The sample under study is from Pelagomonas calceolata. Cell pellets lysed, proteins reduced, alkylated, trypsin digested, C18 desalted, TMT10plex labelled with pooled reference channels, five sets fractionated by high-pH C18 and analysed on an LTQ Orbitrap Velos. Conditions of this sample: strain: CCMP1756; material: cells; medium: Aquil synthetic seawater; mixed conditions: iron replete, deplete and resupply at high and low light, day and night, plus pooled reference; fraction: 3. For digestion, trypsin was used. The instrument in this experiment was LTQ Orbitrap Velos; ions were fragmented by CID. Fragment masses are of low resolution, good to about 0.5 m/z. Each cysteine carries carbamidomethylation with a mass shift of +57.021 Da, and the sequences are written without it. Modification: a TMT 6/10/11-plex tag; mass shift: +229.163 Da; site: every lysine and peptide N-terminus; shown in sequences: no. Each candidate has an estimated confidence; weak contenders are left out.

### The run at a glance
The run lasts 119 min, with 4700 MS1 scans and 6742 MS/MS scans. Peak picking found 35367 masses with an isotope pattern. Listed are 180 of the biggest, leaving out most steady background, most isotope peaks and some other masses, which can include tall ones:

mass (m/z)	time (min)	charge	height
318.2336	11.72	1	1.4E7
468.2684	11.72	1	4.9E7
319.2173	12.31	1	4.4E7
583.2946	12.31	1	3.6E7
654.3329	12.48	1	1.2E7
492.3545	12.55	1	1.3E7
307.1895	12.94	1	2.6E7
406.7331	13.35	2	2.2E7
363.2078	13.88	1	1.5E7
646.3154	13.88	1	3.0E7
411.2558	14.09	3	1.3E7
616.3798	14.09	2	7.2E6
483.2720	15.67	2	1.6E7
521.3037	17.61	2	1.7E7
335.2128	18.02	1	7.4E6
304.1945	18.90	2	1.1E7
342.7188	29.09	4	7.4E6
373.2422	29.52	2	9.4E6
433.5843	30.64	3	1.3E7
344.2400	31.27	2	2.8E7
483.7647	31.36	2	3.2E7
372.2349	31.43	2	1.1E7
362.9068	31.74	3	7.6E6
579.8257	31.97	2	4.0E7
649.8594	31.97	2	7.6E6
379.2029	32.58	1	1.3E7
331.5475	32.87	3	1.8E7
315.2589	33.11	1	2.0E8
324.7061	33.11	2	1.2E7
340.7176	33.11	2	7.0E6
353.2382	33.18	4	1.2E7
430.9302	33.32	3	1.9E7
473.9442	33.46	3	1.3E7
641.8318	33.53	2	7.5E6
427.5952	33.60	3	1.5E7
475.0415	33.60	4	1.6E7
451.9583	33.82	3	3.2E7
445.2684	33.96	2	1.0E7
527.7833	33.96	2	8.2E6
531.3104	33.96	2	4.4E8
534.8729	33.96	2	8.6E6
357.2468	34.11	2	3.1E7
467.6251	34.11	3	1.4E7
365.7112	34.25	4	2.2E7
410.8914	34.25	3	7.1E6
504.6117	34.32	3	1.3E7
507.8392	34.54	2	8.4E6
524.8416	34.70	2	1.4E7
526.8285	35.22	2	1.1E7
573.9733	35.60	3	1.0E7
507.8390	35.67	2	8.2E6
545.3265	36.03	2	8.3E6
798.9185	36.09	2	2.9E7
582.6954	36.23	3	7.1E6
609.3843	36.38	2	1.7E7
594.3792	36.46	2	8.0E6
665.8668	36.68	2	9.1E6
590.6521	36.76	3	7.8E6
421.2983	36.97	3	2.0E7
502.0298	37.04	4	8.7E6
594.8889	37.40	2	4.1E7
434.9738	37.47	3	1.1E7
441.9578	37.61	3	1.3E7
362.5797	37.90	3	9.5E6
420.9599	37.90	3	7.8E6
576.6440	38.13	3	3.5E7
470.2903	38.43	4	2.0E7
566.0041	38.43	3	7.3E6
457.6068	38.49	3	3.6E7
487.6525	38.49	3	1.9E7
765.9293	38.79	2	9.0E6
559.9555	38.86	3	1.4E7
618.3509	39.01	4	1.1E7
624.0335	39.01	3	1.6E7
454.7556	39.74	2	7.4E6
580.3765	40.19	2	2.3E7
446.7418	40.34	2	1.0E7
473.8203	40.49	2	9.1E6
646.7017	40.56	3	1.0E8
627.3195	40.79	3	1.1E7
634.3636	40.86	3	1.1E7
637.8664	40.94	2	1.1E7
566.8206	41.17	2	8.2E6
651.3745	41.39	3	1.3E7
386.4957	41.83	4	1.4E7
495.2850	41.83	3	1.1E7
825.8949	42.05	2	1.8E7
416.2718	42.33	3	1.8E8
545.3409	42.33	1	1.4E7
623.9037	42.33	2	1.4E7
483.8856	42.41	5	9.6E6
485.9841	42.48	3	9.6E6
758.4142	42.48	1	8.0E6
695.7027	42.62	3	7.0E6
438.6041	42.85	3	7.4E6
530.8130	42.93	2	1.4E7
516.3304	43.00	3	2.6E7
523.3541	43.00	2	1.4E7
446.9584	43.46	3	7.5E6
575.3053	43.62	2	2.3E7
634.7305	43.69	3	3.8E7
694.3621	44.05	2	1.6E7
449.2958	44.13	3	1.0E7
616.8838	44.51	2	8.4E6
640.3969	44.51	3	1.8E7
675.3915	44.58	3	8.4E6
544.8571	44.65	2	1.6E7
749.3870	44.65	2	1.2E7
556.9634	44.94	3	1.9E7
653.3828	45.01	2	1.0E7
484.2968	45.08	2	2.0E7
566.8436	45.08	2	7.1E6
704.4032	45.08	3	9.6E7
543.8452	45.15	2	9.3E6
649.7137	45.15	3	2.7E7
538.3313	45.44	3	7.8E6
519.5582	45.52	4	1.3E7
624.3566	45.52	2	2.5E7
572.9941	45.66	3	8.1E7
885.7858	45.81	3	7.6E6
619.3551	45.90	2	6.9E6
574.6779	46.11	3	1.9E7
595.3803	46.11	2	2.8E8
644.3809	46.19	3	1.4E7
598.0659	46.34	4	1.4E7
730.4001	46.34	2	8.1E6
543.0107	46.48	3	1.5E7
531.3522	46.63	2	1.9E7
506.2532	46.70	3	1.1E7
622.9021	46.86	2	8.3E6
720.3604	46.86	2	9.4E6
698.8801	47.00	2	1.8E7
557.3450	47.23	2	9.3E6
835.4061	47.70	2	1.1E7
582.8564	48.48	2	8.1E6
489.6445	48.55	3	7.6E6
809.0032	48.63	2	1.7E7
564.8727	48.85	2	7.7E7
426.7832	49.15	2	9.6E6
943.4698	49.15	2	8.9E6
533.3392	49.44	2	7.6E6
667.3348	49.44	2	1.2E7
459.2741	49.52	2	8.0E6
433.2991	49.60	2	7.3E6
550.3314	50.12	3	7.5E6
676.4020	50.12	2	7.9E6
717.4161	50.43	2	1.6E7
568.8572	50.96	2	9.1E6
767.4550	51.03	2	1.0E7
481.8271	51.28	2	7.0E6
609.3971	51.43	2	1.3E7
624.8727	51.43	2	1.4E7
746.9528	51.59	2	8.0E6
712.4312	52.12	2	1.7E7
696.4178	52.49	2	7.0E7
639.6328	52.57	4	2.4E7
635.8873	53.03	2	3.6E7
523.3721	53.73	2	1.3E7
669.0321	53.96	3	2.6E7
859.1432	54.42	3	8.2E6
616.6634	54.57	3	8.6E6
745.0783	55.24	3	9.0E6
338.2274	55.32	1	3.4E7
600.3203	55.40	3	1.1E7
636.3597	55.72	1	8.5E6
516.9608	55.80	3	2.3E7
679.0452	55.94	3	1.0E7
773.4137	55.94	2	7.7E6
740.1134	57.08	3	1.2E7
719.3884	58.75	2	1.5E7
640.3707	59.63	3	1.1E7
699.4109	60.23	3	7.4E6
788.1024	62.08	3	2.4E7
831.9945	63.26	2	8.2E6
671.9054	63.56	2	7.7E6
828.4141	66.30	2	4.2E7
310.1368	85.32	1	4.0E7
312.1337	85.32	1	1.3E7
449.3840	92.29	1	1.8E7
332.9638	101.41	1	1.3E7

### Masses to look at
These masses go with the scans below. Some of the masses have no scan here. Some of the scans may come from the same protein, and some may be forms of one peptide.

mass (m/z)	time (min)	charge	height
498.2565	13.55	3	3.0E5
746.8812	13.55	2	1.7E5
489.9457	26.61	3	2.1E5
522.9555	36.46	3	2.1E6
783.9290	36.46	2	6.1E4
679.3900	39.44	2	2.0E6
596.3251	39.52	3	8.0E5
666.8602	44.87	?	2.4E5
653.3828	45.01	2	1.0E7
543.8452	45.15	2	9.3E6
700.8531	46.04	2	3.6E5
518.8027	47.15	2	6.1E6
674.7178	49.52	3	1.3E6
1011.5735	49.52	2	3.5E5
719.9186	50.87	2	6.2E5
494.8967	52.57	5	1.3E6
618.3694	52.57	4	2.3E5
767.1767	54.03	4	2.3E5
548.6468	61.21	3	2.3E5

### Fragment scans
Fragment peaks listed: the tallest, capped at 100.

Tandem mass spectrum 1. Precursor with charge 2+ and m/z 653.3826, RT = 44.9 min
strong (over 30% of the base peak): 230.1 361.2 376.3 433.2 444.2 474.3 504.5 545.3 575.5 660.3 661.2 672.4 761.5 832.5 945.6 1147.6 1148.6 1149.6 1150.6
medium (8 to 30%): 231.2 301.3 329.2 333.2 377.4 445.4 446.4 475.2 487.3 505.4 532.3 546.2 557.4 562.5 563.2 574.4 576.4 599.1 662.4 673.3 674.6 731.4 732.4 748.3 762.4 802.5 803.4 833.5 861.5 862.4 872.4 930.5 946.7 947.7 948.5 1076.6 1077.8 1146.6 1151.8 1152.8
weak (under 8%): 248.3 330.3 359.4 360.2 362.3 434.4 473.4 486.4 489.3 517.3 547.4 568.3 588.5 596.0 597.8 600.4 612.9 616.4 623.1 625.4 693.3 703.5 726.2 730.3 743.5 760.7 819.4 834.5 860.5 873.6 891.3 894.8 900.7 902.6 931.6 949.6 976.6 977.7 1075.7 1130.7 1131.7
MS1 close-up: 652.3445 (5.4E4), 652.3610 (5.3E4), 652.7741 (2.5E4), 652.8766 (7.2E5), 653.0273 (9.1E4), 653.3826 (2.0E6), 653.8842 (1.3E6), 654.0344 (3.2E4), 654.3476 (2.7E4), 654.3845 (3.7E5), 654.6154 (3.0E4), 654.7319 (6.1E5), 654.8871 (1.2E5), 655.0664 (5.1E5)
Best hit: MLADAAQK [99%]
Ion assignments: a1+ at 333.2 | b1+ at 361.2 | b1+ iso1 at 362.3 | y1+ at 376.3 | y1+ iso1 at 377.4 | a2+ at 446.4 | y7++ at 473.4 | b2+ at 474.3 | b2+ iso1 at 475.2 | y2-H2O+ at 486.4 | y2-NH3+ at 487.3 | y2+ at 504.5 | y2+ iso1 at 505.4 | a3+ at 517.3 | b3+ at 545.3 | b3+ iso1 at 546.2 | y3-H2O+ at 557.4 | y3+ at 575.5 | y3+ iso1 at 576.4 | b4+ at 660.3 | b4+ iso1 at 661.2 | b5+ at 731.4 | b5+ iso1 at 732.4 | y5-H2O+ at 743.5 | y5+ at 761.5 | y5+ iso1 at 762.4 | b6+ at 802.5 | b6+ iso1 at 803.4 | y6+ at 832.5 | y6+ iso1 at 833.5 | b7+ at 930.5 | b7+ iso1 at 931.6 | y7+ at 945.6 | y7+ iso1 at 946.7

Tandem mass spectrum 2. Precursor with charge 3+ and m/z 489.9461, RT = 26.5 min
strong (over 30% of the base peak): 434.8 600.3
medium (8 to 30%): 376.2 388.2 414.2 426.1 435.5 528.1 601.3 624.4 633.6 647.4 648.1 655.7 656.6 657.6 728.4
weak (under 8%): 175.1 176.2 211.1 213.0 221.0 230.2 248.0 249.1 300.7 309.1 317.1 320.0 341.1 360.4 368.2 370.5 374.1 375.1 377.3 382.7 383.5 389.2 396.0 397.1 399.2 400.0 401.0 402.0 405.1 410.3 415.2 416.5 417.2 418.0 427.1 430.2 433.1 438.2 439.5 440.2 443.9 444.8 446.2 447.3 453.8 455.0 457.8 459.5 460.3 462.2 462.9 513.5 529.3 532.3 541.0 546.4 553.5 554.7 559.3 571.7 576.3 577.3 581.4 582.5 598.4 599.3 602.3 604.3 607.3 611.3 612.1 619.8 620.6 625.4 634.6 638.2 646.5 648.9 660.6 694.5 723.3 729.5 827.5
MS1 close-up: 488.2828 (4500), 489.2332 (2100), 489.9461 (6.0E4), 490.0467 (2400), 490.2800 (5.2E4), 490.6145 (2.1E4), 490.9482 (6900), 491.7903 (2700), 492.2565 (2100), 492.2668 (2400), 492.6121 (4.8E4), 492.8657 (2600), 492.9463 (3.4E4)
Best hit: SAPDQVARPAAR [99%]
Ion assignments: y1+ at 175.1 | b2+ at 388.2 | b2+ iso1 at 389.2 | y4+ at 414.2 | y4+ iso1 at 415.2 | y8++ at 434.8 | b8++ at 528.1 | b4+ at 600.3 | b4+ iso1 at 601.3 | y6-NH3+ at 624.4 | y6-NH3+ iso1 at 625.4 | b11++ at 647.4 | b5+ at 728.4 | b5+ iso1 at 729.5

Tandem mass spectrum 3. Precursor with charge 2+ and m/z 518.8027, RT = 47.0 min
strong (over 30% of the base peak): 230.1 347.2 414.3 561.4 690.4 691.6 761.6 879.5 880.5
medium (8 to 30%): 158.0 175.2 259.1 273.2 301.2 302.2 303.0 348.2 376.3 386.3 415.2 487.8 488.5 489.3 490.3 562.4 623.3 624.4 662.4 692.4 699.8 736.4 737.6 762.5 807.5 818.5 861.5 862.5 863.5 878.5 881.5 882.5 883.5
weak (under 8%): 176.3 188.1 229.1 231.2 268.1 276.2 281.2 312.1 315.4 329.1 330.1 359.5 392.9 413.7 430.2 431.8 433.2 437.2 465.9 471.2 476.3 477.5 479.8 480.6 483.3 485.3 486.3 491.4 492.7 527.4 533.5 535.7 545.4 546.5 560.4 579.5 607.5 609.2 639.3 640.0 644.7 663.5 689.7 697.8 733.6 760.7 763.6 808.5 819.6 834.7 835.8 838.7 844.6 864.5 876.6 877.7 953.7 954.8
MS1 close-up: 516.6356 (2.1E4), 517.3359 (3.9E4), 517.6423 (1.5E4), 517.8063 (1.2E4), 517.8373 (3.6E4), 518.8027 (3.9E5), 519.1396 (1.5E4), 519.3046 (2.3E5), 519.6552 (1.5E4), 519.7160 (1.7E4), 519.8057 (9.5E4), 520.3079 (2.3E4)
Best hit: ALFEATR [99%]
Ion assignments: y1+ at 175.2 | a1+ at 273.2 | y2+ at 276.2 | b1+ at 301.2 | y3+ at 347.2 | a2+ at 386.3 | b2+ at 414.3 | b2+ iso1 at 415.2 | y4+ at 476.3 | b3+ at 561.4 | b3+ iso1 at 562.4 | y5+ at 623.3 | y5+ iso1 at 624.4 | a4+ at 662.4 | b4+ at 690.4 | b4+ iso1 at 691.6 | y6+ at 736.4 | y6+ iso1 at 737.6 | b5+ at 761.6 | b5+ iso1 at 762.5 | b6+ at 862.5 | b6+ iso1 at 863.5

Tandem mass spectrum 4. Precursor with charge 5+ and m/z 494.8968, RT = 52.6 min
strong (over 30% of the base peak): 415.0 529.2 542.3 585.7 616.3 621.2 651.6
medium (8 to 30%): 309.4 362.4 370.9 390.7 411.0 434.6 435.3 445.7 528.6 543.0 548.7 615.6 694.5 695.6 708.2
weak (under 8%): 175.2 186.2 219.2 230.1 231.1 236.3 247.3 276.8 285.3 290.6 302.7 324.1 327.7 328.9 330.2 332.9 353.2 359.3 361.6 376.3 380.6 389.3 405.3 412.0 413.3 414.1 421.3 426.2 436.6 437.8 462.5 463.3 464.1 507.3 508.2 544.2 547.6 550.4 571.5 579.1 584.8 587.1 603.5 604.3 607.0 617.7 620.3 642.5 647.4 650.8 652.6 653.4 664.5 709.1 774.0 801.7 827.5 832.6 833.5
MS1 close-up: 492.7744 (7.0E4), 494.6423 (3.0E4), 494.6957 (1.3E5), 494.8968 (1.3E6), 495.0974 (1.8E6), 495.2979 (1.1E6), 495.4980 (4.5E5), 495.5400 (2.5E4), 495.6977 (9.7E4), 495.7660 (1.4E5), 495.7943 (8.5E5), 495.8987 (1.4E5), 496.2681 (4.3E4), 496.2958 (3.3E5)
Best hit: LQKPMLAFVDEHKAR [95%]
Ion assignments: y1+ at 175.2 | y4++ at 370.9 | y8+++ at 411.0 | b3++ at 415.0 | y9+++ at 434.6 | y5++ at 435.3 | b4++ at 463.3 | b5++ at 529.2 | y7++ at 542.3 | y12+++ at 548.7 | b6++ at 585.7 | y8++ at 616.3 | b7++ at 621.2 | y9++ at 651.6 | b8++ at 694.5 | y10++ at 708.2

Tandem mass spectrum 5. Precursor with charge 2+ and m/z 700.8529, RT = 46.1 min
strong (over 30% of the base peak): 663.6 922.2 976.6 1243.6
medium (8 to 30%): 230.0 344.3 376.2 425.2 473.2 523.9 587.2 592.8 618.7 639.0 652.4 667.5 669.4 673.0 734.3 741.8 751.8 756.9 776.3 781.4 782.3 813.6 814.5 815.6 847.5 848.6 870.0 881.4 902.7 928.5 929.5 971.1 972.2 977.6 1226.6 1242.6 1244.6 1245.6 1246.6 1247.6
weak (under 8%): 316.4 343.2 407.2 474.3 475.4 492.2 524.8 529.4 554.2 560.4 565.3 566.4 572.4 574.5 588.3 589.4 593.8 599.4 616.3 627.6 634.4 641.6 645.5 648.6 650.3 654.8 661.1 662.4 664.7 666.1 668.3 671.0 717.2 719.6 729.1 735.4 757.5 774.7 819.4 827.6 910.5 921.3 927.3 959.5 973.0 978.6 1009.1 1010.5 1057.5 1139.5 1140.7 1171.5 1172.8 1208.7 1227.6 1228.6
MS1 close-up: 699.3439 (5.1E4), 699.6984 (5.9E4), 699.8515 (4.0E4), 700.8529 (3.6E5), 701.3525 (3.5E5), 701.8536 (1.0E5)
Best hit: NENFIEYSR [99%]
Ion assignments: b1+ at 344.3 | y3-H2O+ at 407.2 | y3+ at 425.2 | b2+ at 473.2 | y4+ at 554.2 | b3+ at 587.2 | b3+ iso1 at 588.3 | y5-NH3+ at 650.3 | y5+ at 667.5 | b4-NH3+ at 717.2 | b4+ at 734.3 | b4+ iso1 at 735.4 | b5+ at 847.5 | b5+ iso1 at 848.6 | y7-H2O+ at 910.5 | y7+ at 928.5 | y7+ iso1 at 929.5 | b6-NH3+ at 959.5 | b6+ at 976.6 | b6+ iso1 at 977.6 | y8+ at 1057.5 | b7+ at 1139.5 | b8-H2O+ at 1208.7 | b8+ at 1226.6 | b8+ iso1 at 1227.6

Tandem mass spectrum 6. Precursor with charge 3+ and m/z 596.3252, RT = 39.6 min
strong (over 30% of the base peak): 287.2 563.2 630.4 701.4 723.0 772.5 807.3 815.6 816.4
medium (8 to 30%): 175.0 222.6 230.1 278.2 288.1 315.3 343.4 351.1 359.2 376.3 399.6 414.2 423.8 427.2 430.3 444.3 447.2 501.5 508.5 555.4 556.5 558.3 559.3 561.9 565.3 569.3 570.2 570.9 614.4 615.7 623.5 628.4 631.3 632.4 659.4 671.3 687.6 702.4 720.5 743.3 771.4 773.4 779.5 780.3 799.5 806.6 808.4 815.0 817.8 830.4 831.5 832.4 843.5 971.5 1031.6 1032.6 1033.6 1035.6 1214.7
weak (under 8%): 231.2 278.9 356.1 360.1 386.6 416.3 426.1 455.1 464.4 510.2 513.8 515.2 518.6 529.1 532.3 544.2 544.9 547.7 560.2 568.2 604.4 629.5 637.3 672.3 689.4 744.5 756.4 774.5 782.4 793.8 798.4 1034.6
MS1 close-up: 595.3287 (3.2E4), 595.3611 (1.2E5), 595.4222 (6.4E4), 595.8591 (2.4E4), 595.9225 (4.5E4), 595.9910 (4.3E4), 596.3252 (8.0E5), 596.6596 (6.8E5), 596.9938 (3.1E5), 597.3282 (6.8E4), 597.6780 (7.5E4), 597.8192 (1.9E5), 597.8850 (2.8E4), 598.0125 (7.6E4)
Best hit: LATDAAAQQDELRR [99%]
Ion assignments: y1+ at 175.0 | y3++ at 222.6 | y4++ at 287.2 | a1+ at 315.3 | b1+ at 343.4 | b2+ at 414.2 | y3+ at 444.3 | y8++ at 508.5 | b3+ at 515.2 | b4+ at 630.4 | b4+ iso1 at 631.3 | y5-NH3+ at 671.3 | y12++ at 687.6 | b5+ at 701.4 | b5+ iso1 at 702.4 | y13++ at 723.0 | b6+ at 772.5 | b6+ iso1 at 773.4 | y6-NH3+ at 799.5 | b13++ at 807.3 | y6+ at 816.4 | b7+ at 843.5 | b8+ at 971.5 | b10+ at 1214.7

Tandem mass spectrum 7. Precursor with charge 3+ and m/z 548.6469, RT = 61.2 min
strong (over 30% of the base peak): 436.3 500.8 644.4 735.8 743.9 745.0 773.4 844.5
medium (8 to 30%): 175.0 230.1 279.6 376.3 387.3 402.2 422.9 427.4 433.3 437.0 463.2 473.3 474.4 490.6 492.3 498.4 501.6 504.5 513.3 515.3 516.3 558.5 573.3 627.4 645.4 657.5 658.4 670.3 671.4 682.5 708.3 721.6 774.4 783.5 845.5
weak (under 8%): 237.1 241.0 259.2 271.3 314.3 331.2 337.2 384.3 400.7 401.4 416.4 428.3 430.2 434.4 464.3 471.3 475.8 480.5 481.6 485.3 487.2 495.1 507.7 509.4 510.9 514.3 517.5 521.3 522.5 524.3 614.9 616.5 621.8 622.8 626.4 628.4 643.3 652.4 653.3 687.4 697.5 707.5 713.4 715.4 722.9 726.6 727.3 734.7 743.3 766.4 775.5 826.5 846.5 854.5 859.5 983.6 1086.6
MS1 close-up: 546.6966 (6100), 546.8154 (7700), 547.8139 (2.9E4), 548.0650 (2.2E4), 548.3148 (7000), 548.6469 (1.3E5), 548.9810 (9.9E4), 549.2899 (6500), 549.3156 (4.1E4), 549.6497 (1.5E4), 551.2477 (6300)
Best hit: TALEEALENLRR [99%]
Ion assignments: y1+ at 175.0 | b5++ at 387.3 | b2+ at 402.2 | b6++ at 422.9 | y7-H2O++ or y3-NH3+ at 427.4 | y7++ at 436.3 | y8++ at 500.8 | b3+ at 515.3 | y10++ at 621.8 | b4-H2O+ at 626.4 | b4+ at 644.4 | b4+ iso1 at 645.4 | y11++ or b10++ at 657.5 | y5-NH3+ at 670.3 | y5-NH3+ iso1 at 671.4 | y5+ at 687.4 | b11++ at 735.8 | b5+ at 773.4 | b5+ iso1 at 774.4 | y6-NH3+ at 783.5 | b6-H2O+ at 826.5 | b6+ at 844.5 | b6+ iso1 at 845.5 | b8+ at 1086.6

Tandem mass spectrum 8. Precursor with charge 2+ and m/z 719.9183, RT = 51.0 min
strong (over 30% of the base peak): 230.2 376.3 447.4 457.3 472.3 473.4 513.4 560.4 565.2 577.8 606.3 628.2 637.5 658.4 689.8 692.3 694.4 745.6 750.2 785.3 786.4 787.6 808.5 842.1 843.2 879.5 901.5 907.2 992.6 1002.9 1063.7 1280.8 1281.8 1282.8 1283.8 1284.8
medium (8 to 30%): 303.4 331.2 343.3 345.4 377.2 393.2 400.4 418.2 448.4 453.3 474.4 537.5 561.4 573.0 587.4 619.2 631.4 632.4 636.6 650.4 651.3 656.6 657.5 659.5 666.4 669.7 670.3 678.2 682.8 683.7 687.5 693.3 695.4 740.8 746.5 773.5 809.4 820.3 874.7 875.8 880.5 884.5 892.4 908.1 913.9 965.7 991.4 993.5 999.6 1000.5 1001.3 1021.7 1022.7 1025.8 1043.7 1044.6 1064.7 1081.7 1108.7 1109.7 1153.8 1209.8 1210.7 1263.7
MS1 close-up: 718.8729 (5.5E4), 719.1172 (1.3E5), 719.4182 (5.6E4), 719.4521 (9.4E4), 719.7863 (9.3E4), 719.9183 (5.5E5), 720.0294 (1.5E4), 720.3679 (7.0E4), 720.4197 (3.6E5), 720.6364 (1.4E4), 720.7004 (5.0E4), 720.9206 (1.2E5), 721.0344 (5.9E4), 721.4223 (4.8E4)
Best hit: TSFENALAK [99%]
Ion assignments: b1+ at 331.2 | y1+ at 376.3 | y1+ iso1 at 377.2 | b2-H2O+ at 400.4 | b2+ at 418.2 | y2+ at 447.4 | y2+ iso1 at 448.4 | y3+ at 560.4 | b3+ at 565.2 | y4+ at 631.4 | a4+ at 666.4 | b4+ at 694.4 | b4+ iso1 at 695.4 | y5+ at 745.6 | y5+ iso1 at 746.5 | b5+ at 808.5 | b5+ iso1 at 809.4 | b6+ at 879.5 | b6+ iso1 at 880.5 | b7+ at 992.6 | b7+ iso1 at 993.5 | y7+ at 1021.7 | b8+ at 1063.7 | b8+ iso1 at 1064.7 | y8+ at 1108.7 | y8+ iso1 at 1109.7

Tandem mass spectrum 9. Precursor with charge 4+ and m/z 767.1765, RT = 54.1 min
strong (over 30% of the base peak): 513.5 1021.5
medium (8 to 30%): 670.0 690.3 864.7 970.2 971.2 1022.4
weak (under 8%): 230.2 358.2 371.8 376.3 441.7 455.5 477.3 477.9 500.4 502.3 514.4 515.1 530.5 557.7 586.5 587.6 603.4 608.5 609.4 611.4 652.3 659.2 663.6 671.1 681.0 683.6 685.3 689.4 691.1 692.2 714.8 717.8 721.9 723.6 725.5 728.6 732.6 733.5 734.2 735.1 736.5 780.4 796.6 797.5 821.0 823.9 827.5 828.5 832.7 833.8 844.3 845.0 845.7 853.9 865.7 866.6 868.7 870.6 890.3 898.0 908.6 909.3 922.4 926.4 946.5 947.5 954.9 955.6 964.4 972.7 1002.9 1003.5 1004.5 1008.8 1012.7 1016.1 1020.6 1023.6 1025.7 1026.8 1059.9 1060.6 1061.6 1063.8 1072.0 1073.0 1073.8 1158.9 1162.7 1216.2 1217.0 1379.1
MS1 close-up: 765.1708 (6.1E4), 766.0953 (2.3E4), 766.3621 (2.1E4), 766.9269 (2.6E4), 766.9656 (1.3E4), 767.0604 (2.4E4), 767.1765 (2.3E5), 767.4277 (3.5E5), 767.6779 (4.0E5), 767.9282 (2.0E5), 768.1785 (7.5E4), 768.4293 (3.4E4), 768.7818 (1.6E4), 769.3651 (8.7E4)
Best hit: IGGERPADPTDSFDYGVGGIVKK [99%]
Ion assignments: b5++ at 371.8 | y1+ at 376.3 | b8++ at 513.5 | y6++ at 530.5 | y8++ at 608.5 | b11++ at 670.0 | y9++ at 690.3 | b5-NH3+ at 725.5 | y2+ at 733.5 | y3+ at 832.7 | b14++ at 844.3 | y12++ at 864.7 | y14++ at 972.7 | y15++ at 1021.5 | b8+ at 1025.7 | y6+ at 1059.9

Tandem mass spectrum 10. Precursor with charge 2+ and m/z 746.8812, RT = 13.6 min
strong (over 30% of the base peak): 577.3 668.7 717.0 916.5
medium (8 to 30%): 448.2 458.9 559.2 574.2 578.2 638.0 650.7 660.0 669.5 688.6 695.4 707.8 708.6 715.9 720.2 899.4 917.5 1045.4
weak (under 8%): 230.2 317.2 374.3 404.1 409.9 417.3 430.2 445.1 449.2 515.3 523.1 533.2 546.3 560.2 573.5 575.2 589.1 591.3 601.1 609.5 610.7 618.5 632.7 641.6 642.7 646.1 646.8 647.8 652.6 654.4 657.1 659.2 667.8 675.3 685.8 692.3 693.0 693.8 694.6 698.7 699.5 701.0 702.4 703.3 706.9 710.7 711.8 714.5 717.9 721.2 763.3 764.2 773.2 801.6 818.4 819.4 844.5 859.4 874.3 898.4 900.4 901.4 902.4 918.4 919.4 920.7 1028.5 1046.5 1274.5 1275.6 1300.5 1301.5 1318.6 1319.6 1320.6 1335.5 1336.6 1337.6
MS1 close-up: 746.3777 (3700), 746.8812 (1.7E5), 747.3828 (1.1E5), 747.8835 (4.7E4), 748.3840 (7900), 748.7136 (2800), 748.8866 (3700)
Best hit: SGAERADETATR [99%]
Ion assignments: b1+ at 317.2 | b2+ at 374.3 | a3+ at 417.3 | y4-H2O+ at 430.2 | b3+ at 445.1 | y4+ at 448.2 | y4+ iso1 at 449.2 | b7++ at 458.9 | a4+ at 546.3 | y5-H2O+ at 559.2 | b4+ at 574.2 | b4+ iso1 at 575.2 | y5+ at 577.3 | y5+ iso1 at 578.2 | b11-H2O++ at 650.7 | b11++ at 660.0 | y6+ at 692.3 | a5+ at 702.4 | y7+ at 763.3 | y7+ iso1 at 764.2 | b7-H2O+ at 898.4 | b7-NH3+ at 899.4 | b7-NH3+ iso1 at 900.4 | b7+ at 916.5 | b7+ iso1 at 917.5 | y8+ at 919.4 | b8-NH3+ at 1028.5 | b8+ at 1045.4 | b8+ iso1 at 1046.5 | b11-H2O+ at 1300.5 | b11+ at 1318.6 | b11+ iso1 at 1319.6

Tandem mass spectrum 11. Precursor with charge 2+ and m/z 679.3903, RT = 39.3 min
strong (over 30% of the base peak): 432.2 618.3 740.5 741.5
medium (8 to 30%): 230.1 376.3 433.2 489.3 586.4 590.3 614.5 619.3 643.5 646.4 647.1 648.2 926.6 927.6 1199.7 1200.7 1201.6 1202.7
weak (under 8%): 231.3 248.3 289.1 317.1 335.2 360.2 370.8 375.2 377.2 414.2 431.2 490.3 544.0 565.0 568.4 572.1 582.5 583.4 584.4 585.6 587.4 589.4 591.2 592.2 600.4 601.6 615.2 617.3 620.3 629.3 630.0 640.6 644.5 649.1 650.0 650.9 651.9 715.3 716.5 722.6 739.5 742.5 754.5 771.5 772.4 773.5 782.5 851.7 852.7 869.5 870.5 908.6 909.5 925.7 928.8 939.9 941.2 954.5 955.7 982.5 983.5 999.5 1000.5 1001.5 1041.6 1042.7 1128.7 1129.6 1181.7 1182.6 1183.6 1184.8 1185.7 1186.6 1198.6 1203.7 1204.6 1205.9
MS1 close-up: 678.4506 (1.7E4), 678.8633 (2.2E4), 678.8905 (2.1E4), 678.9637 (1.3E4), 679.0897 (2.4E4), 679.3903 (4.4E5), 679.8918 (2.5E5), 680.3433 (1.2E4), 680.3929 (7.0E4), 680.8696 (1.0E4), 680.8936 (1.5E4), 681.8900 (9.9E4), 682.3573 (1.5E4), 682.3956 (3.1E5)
Best hit: SDGEPGPLK [99%]
Ion assignments: b1+ at 317.1 | y1+ at 376.3 | y1+ iso1 at 377.2 | b2-H2O+ at 414.2 | b2+ at 432.2 | b2+ iso1 at 433.2 | b3+ or y2+ at 489.3 | y3+ at 586.4 | y3+ iso1 at 587.4 | a4+ at 590.3 | b4+ at 618.3 | b4+ iso1 at 619.3 | y4+ at 643.5 | y4+ iso1 at 644.5 | b5+ at 715.3 | y5+ at 740.5 | y5+ iso1 at 741.5 | b6+ at 772.4 | b6+ iso1 at 773.5 | y7+ at 926.6 | y7+ iso1 at 927.6 | a8+ at 954.5 | b8+ at 982.5 | b8+ iso1 at 983.5 | y8+ at 1041.6 | y8+ iso1 at 1042.7

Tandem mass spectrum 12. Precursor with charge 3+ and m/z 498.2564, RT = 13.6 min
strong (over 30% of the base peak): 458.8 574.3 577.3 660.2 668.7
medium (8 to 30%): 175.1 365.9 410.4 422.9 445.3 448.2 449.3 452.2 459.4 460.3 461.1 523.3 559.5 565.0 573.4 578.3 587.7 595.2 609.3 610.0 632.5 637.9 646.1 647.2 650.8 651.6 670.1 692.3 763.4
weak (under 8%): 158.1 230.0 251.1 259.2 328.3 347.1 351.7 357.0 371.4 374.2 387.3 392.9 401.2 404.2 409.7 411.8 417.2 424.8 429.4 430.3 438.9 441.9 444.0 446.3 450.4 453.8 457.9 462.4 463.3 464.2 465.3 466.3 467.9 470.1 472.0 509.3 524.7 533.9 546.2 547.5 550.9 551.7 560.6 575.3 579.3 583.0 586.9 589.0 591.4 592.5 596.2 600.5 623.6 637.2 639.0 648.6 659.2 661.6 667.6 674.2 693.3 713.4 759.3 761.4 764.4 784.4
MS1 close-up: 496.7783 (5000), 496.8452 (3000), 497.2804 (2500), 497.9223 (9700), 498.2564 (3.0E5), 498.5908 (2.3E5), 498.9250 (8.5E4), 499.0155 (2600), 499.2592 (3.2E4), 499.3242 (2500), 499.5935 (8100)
Same neutral mass as scan 10, at another charge and at about the same time. The peaks in common include scan 10's b3+, b4+, b7++, b11++, y4+, y5+, y6+ and y7+.
Best hit: SGAERADETATR [99%]
Ion assignments: y1+ at 175.1 | b5++ at 365.9 | b2+ at 374.2 | b3+ at 445.3 | b3+ iso1 at 446.3 | y4+ at 448.2 | y4+ iso1 at 449.3 | b7++ at 458.8 | y8++ at 460.3 | b8++ at 523.3 | b9-H2O++ at 565.0 | b4+ at 574.3 | b4+ iso1 at 575.3 | y5+ at 577.3 | y5+ iso1 at 578.3 | b10++ at 609.3 | b11-H2O++ at 650.8 | b11++ at 660.2 | y6+ at 692.3 | y6+ iso1 at 693.3 | y7+ at 763.4 | y7+ iso1 at 764.4

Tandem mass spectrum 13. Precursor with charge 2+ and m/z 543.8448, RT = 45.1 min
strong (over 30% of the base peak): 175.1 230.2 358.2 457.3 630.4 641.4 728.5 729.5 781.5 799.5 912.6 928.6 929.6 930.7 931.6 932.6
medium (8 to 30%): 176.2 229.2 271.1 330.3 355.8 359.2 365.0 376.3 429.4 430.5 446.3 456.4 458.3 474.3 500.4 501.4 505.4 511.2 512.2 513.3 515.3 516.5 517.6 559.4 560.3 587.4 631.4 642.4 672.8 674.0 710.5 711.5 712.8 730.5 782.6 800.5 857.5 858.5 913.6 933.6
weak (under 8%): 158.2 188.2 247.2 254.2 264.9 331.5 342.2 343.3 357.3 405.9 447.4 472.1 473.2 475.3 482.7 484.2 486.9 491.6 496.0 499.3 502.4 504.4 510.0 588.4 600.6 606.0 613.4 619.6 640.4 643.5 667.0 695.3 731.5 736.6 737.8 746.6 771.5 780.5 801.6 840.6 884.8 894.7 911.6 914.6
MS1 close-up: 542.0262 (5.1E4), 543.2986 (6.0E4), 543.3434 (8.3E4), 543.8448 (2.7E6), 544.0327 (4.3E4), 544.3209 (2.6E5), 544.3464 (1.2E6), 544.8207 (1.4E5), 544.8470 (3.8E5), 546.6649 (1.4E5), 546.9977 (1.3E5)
Best hit: QVAISALR [95%]
Ion assignments: y1+ at 175.1 | a1+ at 330.3 | y3-NH3+ at 342.2 | b1+ at 358.2 | y3+ at 359.2 | a2+ at 429.4 | y4+ at 446.3 | y4+ iso1 at 447.4 | b2+ at 457.3 | b2+ iso1 at 458.3 | a3+ at 500.4 | y5+ at 559.4 | y6+ at 630.4 | y6+ iso1 at 631.4 | b4+ at 641.4 | b4+ iso1 at 642.4 | b5-H2O+ at 710.5 | b5+ at 728.5 | y7+ at 729.5 | y7+ iso1 at 730.5 | a6+ at 771.5 | b6-H2O+ at 781.5 | b6-H2O+ iso1 at 782.6 | b6+ at 799.5 | b6+ iso1 at 800.5 | b7+ at 912.6 | b7+ iso1 at 913.6

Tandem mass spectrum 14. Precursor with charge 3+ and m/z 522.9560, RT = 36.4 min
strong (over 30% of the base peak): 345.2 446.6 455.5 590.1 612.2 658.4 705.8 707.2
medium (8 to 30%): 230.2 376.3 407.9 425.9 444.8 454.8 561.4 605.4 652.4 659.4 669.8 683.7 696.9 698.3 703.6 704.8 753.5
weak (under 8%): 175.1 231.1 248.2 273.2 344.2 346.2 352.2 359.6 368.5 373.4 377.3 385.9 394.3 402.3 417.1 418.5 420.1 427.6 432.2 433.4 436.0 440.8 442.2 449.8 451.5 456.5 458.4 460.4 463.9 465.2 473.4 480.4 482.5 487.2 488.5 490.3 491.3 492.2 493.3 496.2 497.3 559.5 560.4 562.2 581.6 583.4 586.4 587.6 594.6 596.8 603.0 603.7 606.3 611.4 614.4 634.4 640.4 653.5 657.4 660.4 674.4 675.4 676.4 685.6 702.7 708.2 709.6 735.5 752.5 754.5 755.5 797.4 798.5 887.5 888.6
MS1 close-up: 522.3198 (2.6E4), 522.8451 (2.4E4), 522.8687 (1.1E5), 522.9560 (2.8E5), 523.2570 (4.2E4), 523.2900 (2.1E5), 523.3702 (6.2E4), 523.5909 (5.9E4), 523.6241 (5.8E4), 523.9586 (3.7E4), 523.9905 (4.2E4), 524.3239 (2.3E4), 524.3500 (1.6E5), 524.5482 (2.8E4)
Best hit: DTPDRTEFK [98%]
Ion assignments: b1+ at 345.2 | y1+ at 376.3 | b5++ at 407.9 | y5++ at 455.5 | y7++ at 561.4 | y8++ at 612.2 | y3+ at 652.4 | y3+ iso1 at 653.5 | b4+ at 658.4 | b4+ iso1 at 659.4 | y4+ at 753.5 | y4+ iso1 at 754.5

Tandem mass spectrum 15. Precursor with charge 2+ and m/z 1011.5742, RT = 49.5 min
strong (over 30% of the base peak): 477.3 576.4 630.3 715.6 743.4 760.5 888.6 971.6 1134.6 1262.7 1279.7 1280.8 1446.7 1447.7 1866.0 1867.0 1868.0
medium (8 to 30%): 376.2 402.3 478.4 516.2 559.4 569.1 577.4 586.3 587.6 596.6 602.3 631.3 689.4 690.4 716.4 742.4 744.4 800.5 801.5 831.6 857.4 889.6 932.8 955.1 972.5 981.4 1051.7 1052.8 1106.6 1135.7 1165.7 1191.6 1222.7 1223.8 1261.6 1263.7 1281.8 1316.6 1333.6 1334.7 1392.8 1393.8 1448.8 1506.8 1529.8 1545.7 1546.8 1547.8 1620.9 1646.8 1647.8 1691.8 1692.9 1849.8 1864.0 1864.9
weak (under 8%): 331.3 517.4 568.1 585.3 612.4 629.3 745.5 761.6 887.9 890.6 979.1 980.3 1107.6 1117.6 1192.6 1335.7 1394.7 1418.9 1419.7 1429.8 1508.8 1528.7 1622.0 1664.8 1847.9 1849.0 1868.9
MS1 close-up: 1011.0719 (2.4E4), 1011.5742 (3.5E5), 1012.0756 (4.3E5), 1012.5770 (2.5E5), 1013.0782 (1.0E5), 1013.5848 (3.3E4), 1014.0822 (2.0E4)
Best hit: TANNIGGNYGAAIVTK [99%]
Ion assignments: b1+ at 331.3 | y1+ at 376.2 | b2+ at 402.3 | y2+ at 477.3 | y2+ iso1 at 478.4 | b3+ at 516.2 | y3-NH3+ at 559.4 | y3+ at 576.4 | y3+ iso1 at 577.4 | a4+ at 602.3 | b4-H2O+ at 612.4 | b4+ at 630.3 | b4+ iso1 at 631.3 | y4+ at 689.4 | y4+ iso1 at 690.4 | y5-H2O+ at 742.4 | b5+ at 743.4 | b5+ iso1 at 744.4 | y5+ at 760.5 | y5+ iso1 at 761.6 | b6+ at 800.5 | y6+ at 831.6 | b7+ at 857.4 | y7+ at 888.6 | b8+ at 971.6 | b8+ iso1 at 972.5 | y8+ at 1051.7 | y8+ iso1 at 1052.8 | a9+ at 1106.6 | b9-NH3+ at 1117.6 | b9+ at 1134.6 | b9+ iso1 at 1135.7 | y9+ at 1165.7 | b10+ at 1191.6 | b10+ iso1 at 1192.6 | y10+ at 1222.7 | y10+ iso1 at 1223.8 | b11+ at 1262.7 | b11+ iso1 at 1263.7 | y11+ at 1279.7 | y11+ iso1 at 1280.8 | b12-NH3+ at 1316.6 | b12+ at 1333.6 | b12+ iso1 at 1334.7 | y12+ at 1392.8 | y12+ iso1 at 1393.8 | a13+ at 1418.9 | b13-NH3+ at 1429.8 | b13+ at 1446.7 | b13+ iso1 at 1447.7 | y13+ at 1506.8 | b14-NH3+ at 1528.7 | b14+ at 1545.7 | b14+ iso1 at 1546.8 | y14+ at 1620.9 | y14+ iso1 at 1622.0 | b15+ at 1646.8 | b15+ iso1 at 1647.8

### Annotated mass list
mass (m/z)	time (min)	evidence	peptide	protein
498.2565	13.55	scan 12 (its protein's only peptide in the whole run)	SGAERADETATR	tryptophan--tRNA ligase (A0A7S4EDW2) (rests on one peptide)
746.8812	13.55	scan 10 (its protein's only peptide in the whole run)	SGAERADETATR	tryptophan--tRNA ligase (A0A7S4EDW2) (rests on one peptide)
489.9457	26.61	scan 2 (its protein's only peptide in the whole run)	SAPDQVARPAAR	Centromere protein J C-terminal domain-containing protein (A0A8J2SFT4) (rests on one peptide)
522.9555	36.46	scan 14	DTPDRTEFK	Aminotransferase class I/classII large domain-containing protein (A0A7S3ZS11)
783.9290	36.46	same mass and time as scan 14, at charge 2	DTPDRTEFK	Aminotransferase class I/classII large domain-containing protein (A0A7S3ZS11)
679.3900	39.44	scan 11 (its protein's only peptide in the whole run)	SDGEPGPLK	IPT/TIG domain-containing protein (A0A7S3ZX14) (rests on one peptide)
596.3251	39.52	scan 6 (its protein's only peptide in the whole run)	LATDAAAQQDELRR	GRIP domain-containing protein (A0A7S3ZVF3) (rests on one peptide)
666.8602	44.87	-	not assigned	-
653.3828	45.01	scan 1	MLADAAQK	Aminotransferase class I/classII large domain-containing protein (A0A7S3ZS11)
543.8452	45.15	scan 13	QVAISALR	Aminotransferase class I/classII large domain-containing protein (A0A7S3ZS11)
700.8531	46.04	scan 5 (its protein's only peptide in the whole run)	NENFIEYSR	glutamine--tRNA ligase (A0A7S4A634) (rests on one peptide)
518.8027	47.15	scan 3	ALFEATR	Aminotransferase class I/classII large domain-containing protein (A0A7S3ZS11)
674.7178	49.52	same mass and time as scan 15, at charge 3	TANNIGGNYGAAIVTK	Aminotransferase class I/classII large domain-containing protein (A0A7S3ZS11)
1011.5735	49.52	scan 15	TANNIGGNYGAAIVTK	Aminotransferase class I/classII large domain-containing protein (A0A7S3ZS11)
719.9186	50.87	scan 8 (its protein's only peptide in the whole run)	TSFENALAK	DUF1499 domain-containing protein (A0A8J2WQC6) (rests on one peptide)
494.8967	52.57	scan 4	LQKPMLAFVDEHKAR	Aminotransferase class I/classII large domain-containing protein (A0A7S3ZS11)
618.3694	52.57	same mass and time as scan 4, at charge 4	LQKPMLAFVDEHKAR	Aminotransferase class I/classII large domain-containing protein (A0A7S3ZS11)
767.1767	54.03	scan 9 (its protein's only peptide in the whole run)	IGGERPADPTDSFDYGVGGIVKK	Uncharacterized protein (A0A8J2X510) (rests on one peptide)
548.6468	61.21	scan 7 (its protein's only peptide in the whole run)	TALEEALENLRR	WW domain-containing protein (A0A8J2X060) (rests on one peptide)

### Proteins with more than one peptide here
- Scans 1, 3, 4, 13, 14 and 15: 6 peptides of Aminotransferase class I/classII large domain-containing protein (PCAL00307_LOCUS7466, A0A7S3ZS11). These scans cover residues 167-174, 280-295, 557-565, 598-605, 655-661 and 807-821 of its 930 residues.